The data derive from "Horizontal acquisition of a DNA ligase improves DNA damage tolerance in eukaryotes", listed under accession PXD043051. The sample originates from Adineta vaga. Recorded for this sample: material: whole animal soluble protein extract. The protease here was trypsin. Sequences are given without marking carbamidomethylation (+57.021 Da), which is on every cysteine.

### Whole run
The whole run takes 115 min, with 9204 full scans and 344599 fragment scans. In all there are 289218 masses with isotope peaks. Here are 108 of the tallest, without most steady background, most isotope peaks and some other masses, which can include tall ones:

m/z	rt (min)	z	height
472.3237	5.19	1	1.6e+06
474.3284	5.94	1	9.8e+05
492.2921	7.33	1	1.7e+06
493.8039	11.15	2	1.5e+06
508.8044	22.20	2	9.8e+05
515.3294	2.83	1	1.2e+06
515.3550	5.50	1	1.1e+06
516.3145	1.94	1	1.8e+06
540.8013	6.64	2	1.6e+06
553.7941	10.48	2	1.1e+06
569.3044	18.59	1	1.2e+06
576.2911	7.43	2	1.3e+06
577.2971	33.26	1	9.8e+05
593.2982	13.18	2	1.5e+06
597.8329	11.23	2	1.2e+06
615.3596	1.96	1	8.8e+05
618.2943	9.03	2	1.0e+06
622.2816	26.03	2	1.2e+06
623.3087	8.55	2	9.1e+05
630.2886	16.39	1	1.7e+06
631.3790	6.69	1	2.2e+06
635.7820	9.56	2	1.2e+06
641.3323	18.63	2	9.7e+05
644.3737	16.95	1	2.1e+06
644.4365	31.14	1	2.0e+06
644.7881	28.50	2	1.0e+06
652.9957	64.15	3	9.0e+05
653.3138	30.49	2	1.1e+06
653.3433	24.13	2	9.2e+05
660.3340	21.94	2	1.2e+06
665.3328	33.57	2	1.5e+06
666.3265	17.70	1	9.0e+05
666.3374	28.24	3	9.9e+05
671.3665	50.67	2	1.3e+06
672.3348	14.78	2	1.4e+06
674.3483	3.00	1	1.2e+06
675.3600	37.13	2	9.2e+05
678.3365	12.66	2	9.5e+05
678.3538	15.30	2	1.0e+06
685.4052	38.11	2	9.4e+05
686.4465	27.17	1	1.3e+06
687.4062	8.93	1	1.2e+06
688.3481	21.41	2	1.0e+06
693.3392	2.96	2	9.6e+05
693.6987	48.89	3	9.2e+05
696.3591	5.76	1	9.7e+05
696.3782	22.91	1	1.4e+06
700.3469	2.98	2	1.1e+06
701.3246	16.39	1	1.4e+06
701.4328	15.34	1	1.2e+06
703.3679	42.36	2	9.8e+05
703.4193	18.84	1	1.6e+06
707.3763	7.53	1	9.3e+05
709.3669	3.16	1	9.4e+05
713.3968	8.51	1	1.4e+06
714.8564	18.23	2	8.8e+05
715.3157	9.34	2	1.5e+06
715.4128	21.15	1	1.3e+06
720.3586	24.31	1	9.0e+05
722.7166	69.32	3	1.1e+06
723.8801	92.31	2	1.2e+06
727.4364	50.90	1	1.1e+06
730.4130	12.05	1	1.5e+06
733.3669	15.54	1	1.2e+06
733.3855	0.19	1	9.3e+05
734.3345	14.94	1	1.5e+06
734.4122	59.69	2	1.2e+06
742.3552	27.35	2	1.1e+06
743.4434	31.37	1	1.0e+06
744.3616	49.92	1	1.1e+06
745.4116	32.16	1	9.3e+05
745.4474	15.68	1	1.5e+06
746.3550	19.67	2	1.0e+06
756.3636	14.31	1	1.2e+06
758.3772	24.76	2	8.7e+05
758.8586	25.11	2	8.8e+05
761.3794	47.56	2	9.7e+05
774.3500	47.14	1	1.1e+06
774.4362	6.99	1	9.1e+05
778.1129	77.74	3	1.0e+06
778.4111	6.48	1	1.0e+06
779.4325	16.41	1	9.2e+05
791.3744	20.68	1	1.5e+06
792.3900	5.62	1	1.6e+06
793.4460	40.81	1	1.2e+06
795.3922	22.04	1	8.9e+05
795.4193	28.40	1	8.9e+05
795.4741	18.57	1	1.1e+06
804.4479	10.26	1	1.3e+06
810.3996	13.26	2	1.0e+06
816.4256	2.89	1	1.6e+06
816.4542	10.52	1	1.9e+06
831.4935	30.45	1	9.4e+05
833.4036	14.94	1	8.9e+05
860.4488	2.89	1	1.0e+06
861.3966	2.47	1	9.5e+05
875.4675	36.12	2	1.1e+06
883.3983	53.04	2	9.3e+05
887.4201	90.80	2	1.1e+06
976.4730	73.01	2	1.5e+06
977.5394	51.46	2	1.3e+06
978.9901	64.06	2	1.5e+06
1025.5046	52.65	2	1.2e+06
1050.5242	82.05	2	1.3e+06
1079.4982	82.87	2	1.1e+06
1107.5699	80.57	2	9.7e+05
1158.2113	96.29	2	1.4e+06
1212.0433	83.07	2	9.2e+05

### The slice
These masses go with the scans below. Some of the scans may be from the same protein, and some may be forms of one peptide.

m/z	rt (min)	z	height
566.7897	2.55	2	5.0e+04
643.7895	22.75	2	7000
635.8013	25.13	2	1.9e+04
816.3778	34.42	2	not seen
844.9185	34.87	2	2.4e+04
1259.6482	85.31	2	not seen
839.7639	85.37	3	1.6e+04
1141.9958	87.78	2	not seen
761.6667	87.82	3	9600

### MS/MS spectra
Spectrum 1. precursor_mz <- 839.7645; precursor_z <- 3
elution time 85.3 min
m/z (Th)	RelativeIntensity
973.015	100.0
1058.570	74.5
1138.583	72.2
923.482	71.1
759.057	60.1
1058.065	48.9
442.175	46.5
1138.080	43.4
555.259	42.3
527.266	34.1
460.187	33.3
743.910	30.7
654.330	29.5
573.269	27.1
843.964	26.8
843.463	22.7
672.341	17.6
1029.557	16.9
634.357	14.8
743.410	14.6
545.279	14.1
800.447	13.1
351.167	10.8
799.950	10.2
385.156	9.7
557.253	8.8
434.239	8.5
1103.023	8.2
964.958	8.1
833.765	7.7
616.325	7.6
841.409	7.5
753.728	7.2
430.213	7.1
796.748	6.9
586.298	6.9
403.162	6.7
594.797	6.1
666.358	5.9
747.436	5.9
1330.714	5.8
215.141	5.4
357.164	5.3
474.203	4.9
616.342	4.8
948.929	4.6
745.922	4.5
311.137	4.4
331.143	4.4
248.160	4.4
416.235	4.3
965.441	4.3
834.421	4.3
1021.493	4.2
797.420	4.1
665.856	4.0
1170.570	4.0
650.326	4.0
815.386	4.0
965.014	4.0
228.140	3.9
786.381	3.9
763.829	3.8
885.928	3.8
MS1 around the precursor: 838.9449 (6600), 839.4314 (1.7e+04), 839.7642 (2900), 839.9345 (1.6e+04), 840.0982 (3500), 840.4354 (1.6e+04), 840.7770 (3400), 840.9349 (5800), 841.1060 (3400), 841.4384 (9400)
Matches:
1. EICGIVCSIRPQEDLISIWTK (99%)
Protein: EIF-4F 25 kDa subunit (EDS130_LOCUS21810, A0A814RM05, Adineta ricciae)
Fragment assignments: 248.160 y_2; 434.239 y_3; 634.357 y_5; 747.436 y_6; 743.410 y_12²⁺; 799.950 y_13²⁺; 843.463 y_14²⁺; 923.482 y_15²⁺; 973.015 y_16²⁺; 1029.557 y_17²⁺; 1058.065 y_18²⁺; 1138.080 y_19²⁺; 759.057 y_19³⁺; 796.748 y_20³⁺; 403.162 b_3; 460.187 b_4; 573.269 b_5; 672.341 b_6; 594.797 b_10²⁺; 885.928 b_15²⁺; 416.235 y_3-H2O; 616.342 y_5-H2O; 385.156 b_3-H2O; 442.175 b_4-H2O; 555.259 b_5-H2O; 654.330 b_6-H2O; 1170.570 b_10-H2O; 215.141 a_2; 833.765 parent-H2O³⁺; 331.143 int(ICG); 430.213 int(CGIV); 800.447 y_13²⁺ iso1; 843.964 y_14²⁺ iso1; 1058.570 y_18²⁺ iso1; 1138.583 y_19²⁺ iso1

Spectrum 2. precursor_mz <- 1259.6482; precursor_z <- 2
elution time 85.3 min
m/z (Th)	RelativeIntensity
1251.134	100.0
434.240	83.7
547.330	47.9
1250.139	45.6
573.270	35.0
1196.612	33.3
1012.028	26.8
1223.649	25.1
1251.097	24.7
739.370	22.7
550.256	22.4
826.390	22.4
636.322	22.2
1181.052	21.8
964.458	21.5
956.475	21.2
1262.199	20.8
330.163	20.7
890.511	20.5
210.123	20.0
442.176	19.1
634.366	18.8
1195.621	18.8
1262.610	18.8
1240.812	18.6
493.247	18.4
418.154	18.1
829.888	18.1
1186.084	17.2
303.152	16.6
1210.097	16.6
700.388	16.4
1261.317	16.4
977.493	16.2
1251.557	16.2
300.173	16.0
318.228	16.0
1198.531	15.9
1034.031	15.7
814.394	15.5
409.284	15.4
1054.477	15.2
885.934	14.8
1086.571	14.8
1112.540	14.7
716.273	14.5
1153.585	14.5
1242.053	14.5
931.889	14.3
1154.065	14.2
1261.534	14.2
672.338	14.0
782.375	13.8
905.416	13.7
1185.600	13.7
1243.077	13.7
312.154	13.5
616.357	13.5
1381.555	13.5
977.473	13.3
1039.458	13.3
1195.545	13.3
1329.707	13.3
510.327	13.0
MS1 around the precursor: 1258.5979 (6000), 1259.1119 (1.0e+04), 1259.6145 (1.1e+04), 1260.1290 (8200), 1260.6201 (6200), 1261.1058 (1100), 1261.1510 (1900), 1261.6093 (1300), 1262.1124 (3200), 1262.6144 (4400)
Matches:
1. EICGIVCSIRPQEDLISIWTK with an M+1 precursor (70%)
2. other (30%)
Protein: EIF-4F 25 kDa subunit (EDS130_LOCUS21810, A0A814RM05, Adineta ricciae), if the peptide is right
Fragment assignments: 434.240 y_3; 547.330 y_4; 634.366 y_5; 1329.707 y_11; 573.270 b_5; 672.338 b_6; 885.934 b_15²⁺; 1186.084 b_20²⁺; 616.357 y_5-H2O; 1086.571 y_9-H2O; 1185.600 y_20-H2O²⁺; 442.176 b_4-H2O; 977.473 b_17-NH3²⁺; 1034.031 b_18-NH3²⁺; 1250.139 parent-H2O²⁺

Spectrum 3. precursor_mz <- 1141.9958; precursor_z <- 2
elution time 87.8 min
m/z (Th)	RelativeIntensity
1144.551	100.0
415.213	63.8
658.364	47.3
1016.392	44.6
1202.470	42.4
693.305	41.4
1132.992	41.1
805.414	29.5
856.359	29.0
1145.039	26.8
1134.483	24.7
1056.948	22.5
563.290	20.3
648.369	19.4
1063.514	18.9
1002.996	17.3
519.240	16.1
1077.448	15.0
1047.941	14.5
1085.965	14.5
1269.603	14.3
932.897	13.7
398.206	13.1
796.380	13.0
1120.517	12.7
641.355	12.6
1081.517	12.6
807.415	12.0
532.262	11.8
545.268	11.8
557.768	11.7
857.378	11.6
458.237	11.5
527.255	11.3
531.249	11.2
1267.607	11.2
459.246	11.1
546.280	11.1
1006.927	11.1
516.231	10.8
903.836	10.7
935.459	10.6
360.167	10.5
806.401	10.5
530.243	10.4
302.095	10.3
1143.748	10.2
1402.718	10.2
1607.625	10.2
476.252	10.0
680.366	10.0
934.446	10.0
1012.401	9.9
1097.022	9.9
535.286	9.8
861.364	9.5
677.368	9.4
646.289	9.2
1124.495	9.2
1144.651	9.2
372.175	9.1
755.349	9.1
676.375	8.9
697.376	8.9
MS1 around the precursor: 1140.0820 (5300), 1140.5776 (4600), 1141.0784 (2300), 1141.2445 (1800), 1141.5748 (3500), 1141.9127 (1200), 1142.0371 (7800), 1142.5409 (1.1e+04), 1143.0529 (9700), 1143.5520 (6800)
Matches:
1. LGTFGSIEEFWCYYDHMK (99%)
Protein: EIF-4F 25 kDa subunit (EDS130_LOCUS21810, A0A814RM05, Adineta ricciae)
Fragment assignments: 415.213 y_3; 530.243 y_4; 693.305 y_5; 856.359 y_6; 1016.392 y_7; 1202.470 y_8; 1607.625 y_11; 932.897 y_14²⁺; 1056.948 y_16²⁺; 476.252 b_5; 563.290 b_6; 676.375 b_7; 805.414 b_8; 934.446 b_9; 1081.517 b_10; 1267.607 b_11; 1047.941 y_16-H2O²⁺; 458.237 b_5-H2O; 545.268 b_6-H2O; 658.364 b_7-H2O; 1063.514 b_10-H2O; 535.286 a_6; 648.369 a_7; 1132.992 parent-H2O²⁺; 372.175 int(IEE)

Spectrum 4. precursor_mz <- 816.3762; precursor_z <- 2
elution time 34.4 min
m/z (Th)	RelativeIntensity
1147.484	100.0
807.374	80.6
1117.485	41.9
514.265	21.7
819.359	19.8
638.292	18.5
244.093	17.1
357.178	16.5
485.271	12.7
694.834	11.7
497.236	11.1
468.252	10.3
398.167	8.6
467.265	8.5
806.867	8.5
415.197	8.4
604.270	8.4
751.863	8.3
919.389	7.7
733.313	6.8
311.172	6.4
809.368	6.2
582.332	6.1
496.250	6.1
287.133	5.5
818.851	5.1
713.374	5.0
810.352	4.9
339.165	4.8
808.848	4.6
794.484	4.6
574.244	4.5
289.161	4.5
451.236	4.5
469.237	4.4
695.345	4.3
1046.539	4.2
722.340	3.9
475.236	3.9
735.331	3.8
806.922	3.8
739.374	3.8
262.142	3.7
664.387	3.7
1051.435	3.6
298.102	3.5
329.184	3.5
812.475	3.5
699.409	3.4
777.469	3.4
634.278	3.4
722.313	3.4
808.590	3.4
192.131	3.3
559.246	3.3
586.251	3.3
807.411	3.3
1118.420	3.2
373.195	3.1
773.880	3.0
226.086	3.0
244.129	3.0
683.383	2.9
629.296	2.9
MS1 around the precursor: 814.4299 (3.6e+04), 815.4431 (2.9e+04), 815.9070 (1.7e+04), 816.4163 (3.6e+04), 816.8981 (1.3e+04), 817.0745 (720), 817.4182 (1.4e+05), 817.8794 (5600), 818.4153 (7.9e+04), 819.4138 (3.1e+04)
Matches:
1. ENLKPMWEEEGNR (99%)
Protein: EIF-4F 25 kDa subunit (EDS130_LOCUS21810, A0A814RM05, Adineta ricciae)
Fragment assignments: 289.161 y_2; 604.270 y_5; 733.313 y_6; 919.389 y_7; 1147.484 y_9; 574.244 y_9²⁺; 638.292 y_10²⁺; 694.834 y_11²⁺; 751.863 y_12²⁺; 244.093 b_2; 357.178 b_3; 485.271 b_4; 582.332 b_5; 713.374 b_6; 586.251 y_5-H2O; 629.296 y_10-H2O²⁺; 226.086 b_2-H2O; 339.165 b_3-H2O; 467.265 b_4-H2O; 468.252 b_4-NH3; 695.345 b_6-H2O; 329.184 a_3; 807.374 parent-H2O²⁺

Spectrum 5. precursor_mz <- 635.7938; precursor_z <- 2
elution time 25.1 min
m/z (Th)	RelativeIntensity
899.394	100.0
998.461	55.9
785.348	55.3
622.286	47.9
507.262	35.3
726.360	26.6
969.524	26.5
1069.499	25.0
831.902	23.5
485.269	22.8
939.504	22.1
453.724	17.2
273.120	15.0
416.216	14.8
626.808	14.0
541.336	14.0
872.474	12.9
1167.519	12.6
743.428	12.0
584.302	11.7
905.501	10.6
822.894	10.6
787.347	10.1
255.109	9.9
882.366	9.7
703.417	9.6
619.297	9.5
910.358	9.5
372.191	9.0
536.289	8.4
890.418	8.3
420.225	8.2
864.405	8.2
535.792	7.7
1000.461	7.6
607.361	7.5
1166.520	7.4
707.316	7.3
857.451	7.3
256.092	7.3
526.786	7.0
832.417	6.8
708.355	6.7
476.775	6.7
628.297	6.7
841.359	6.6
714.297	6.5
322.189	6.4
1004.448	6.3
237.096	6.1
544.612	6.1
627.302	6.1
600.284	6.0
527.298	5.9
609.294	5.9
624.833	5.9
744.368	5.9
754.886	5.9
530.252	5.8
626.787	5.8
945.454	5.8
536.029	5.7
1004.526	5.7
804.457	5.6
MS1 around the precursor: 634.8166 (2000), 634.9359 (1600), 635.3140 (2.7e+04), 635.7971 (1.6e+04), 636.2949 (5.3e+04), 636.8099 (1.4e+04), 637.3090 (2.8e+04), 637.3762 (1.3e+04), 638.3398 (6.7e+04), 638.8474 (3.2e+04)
Matches:
1. NSAVNYDSCLK (99%)
Protein: EIF-4F 25 kDa subunit (EDS130_LOCUS21810, A0A814RM05, Adineta ricciae)
Fragment assignments: 420.225 y_3; 507.262 y_4; 622.286 y_5; 785.348 y_6; 899.394 y_7; 998.461 y_8; 1069.499 y_9; 273.120 b_3; 372.191 b_4; 882.366 y_7-NH3; 255.109 b_3-H2O; 256.092 b_3-NH3; 626.787 parent-H2O²⁺

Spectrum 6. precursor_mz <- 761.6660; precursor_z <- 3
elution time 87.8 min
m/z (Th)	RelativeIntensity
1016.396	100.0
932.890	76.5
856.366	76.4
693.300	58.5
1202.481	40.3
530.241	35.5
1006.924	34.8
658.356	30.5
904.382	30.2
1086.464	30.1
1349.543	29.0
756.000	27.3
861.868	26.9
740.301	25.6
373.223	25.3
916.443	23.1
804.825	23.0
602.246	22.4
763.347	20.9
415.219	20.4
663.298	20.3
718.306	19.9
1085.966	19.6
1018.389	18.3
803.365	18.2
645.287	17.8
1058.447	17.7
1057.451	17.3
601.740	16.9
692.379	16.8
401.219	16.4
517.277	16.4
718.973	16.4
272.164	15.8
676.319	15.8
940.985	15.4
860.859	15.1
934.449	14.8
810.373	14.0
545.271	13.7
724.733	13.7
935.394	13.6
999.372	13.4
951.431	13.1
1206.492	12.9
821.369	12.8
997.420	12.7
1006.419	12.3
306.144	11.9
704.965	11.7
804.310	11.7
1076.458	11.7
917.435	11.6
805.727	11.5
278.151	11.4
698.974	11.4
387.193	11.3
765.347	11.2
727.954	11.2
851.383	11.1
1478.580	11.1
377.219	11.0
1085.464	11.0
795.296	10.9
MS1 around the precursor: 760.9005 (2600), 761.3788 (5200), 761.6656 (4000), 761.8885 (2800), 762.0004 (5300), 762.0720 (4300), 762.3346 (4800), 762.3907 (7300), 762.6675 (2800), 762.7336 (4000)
Same neutral mass as scan 3, at another charge and at about the same time. The peaks in common include scan 3's b_9, y_3, y_4, y_5, y_6, y_7, y_8 and y_14²⁺.
Matches:
1. LGTFGSIEEFWCYYDHMK (99%)
Protein: EIF-4F 25 kDa subunit (EDS130_LOCUS21810, A0A814RM05, Adineta ricciae)
Fragment assignments: 278.151 y_2; 415.219 y_3; 530.241 y_4; 693.300 y_5; 856.366 y_6; 1016.396 y_7; 1202.481 y_8; 601.740 y_8²⁺; 1349.543 y_9; 1478.580 y_10; 804.310 y_11²⁺; 860.859 y_12²⁺; 904.382 y_13²⁺; 932.890 y_14²⁺; 1006.419 y_15²⁺; 704.965 y_16³⁺; 1085.464 y_17²⁺; 272.164 b_3; 934.449 b_9; 999.372 y_7-NH3; 997.420 y_15-H2O²⁺; 1076.458 y_17-H2O²⁺; 401.219 b_4-H2O; 545.271 b_6-H2O; 658.356 b_7-H2O; 916.443 b_9-H2O; 756.000 parent-NH3³⁺; 306.144 int(GTF); 602.246 y_8²⁺ iso1; 1085.966 y_17²⁺ iso1; 1086.464 y_17²⁺ iso2

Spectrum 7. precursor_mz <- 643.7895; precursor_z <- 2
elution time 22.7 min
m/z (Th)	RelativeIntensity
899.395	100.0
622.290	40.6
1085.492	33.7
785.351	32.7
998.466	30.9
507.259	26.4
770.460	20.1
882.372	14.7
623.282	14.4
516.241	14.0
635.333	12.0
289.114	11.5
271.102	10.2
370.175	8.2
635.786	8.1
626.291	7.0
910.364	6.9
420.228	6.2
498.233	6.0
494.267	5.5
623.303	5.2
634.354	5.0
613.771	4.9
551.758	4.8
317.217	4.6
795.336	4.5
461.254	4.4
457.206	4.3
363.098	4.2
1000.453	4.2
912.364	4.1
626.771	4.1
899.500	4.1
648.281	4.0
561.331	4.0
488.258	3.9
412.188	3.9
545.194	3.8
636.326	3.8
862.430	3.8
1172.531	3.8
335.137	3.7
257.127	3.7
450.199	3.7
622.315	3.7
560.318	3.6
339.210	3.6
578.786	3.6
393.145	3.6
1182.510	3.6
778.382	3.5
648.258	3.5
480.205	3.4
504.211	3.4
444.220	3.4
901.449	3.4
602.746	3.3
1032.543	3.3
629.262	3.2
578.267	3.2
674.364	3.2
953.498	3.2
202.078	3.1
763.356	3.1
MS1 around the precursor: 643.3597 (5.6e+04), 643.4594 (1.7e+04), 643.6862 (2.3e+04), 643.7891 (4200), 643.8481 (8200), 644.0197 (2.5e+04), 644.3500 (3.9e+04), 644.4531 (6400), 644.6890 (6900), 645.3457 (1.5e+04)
Matches:
1. NSSVNYDSCLK (99%)
Protein: a variant or close relative of EIF-4F 25 kDa subunit (EDS130_LOCUS21810, A0A814RM05, Adineta ricciae)
Fragment assignments: 420.228 y_3; 507.259 y_4; 622.290 y_5; 785.351 y_6; 899.395 y_7; 450.199 y_7²⁺; 998.466 y_8; 1085.492 y_9; 1172.531 y_10; 202.078 b_2; 289.114 b_3; 882.372 y_7-NH3; 271.102 b_3-H2O; 370.175 b_4-H2O; 648.258 b_6-NH3; 363.098 int(DSC)
Probable second peptide in the scan: SGNKEPIVQWK, 2+, precursor 643.35. Ions: 461.254 y_3; 516.241 b_5; 560.318 y_4; 770.460 y_6; 899.500 y_7

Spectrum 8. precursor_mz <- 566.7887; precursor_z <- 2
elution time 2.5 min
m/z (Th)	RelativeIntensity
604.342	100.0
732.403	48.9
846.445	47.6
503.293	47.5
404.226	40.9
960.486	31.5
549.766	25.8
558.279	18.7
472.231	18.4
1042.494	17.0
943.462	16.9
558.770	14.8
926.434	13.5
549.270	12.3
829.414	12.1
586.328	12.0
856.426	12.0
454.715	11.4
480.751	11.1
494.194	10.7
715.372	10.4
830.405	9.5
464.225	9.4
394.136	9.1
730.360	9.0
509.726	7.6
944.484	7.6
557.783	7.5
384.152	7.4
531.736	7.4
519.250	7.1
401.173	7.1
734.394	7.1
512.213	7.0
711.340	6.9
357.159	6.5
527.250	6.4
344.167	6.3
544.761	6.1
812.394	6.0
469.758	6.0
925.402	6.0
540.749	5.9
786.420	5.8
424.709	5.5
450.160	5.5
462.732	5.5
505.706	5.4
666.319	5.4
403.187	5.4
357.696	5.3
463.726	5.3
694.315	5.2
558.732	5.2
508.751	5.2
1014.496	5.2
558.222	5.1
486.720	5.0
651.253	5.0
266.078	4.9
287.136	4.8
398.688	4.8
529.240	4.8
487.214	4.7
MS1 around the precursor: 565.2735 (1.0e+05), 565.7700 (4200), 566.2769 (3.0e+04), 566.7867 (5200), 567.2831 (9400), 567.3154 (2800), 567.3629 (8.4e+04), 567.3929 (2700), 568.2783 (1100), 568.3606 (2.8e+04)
Matches:
1. TANNQTVTQR (99%)
Protein: EIF-4F 25 kDa subunit (EDS130_LOCUS21810, A0A814RM05, Adineta ricciae)
Fragment assignments: 404.226 y_3; 503.293 y_4; 604.342 y_5; 732.403 y_6; 846.445 y_7; 960.486 y_8; 480.751 y_8²⁺; 287.136 b_3; 401.173 b_4; 529.240 b_5; 830.405 b_8; 586.328 y_5-H2O; 715.372 y_6-NH3; 357.696 y_6-H2O²⁺; 829.414 y_7-NH3; 943.462 y_8-NH3; 472.231 y_8-NH3²⁺; 1014.496 y_9-NH3; 384.152 b_4-NH3; 512.213 b_5-NH3; 711.340 b_7-H2O; 812.394 b_8-H2O; 557.783 parent-H2O²⁺; 558.279 parent-NH3²⁺

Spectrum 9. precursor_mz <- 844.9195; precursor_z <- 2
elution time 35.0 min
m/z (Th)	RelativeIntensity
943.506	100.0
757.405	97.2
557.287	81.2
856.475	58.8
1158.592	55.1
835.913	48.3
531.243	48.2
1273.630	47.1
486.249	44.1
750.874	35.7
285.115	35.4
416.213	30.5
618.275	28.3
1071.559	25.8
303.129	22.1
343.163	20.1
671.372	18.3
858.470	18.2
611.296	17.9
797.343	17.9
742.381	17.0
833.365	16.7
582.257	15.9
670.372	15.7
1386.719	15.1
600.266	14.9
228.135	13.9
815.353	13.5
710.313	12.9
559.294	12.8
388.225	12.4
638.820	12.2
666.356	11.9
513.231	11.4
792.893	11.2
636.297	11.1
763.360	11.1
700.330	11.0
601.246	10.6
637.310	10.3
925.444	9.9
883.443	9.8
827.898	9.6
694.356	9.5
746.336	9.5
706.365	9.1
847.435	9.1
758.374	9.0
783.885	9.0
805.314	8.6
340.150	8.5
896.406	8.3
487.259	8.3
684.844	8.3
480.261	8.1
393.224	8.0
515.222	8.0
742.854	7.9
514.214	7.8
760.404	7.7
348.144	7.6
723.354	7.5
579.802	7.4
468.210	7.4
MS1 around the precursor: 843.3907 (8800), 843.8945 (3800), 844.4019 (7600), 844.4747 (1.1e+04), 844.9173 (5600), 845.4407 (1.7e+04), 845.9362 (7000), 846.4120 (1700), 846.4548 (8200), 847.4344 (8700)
Matches:
1. STNLDSQSVSIAHAMK (99%)
Protein: a variant or close relative of LIM zinc-binding domain-containing protein (OKA104_LOCUS110, A0A813NJT8, Adineta steineri)
Fragment assignments: 486.249 y_4; 557.287 y_5; 670.372 y_6; 757.405 y_7; 856.475 y_8; 943.506 y_9; 1071.559 y_10; 1158.592 y_11; 579.802 y_11²⁺; 1273.630 y_12; 637.310 y_12²⁺; 1386.719 y_13; 750.874 y_14²⁺; 303.129 b_3; 416.213 b_4; 531.243 b_5; 618.275 b_6; 746.336 b_7; 833.365 b_8; 684.844 y_13-H2O²⁺; 792.893 y_15-NH3²⁺; 285.115 b_3-H2O; 513.231 b_5-H2O; 514.214 b_5-NH3; 600.266 b_6-H2O; 601.246 b_6-NH3; 815.353 b_8-H2O; 763.360 b_15-NH3²⁺; 835.913 parent-H2O²⁺; 228.135 int(NL); 343.163 int(NLD); 393.224 int(IAHA)

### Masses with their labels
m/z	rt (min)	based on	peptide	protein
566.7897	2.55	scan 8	TANNQTVTQR	EIF-4F 25 kDa subunit (A0A814RM05)
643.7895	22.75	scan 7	NSSVNYDSCLK	a variant or close relative of EIF-4F 25 kDa subunit (A0A814RM05)
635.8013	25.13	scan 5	NSAVNYDSCLK	EIF-4F 25 kDa subunit (A0A814RM05)
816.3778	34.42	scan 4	ENLKPMWEEEGNR	EIF-4F 25 kDa subunit (A0A814RM05)
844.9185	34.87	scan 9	STNLDSQSVSIAHAMK	a variant or close relative of LIM zinc-binding domain-containing protein (A0A813NJT8)
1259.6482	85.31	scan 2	EICGIVCSIRPQEDLISIWTK with an M+1 precursor (uncertain)	EIF-4F 25 kDa subunit (A0A814RM05), if the peptide is right
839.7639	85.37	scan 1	EICGIVCSIRPQEDLISIWTK	EIF-4F 25 kDa subunit (A0A814RM05)
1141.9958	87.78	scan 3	LGTFGSIEEFWCYYDHMK	EIF-4F 25 kDa subunit (A0A814RM05)
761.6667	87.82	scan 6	LGTFGSIEEFWCYYDHMK	EIF-4F 25 kDa subunit (A0A814RM05)

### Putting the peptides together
- Scans 1, 3, 4, 5, 6, 7 and 8: 6 peptides of EIF-4F 25 kDa subunit (EDS130_LOCUS21810, A0A814RM05, Adineta ricciae) or of its close relatives. Scan 2 may belong here too.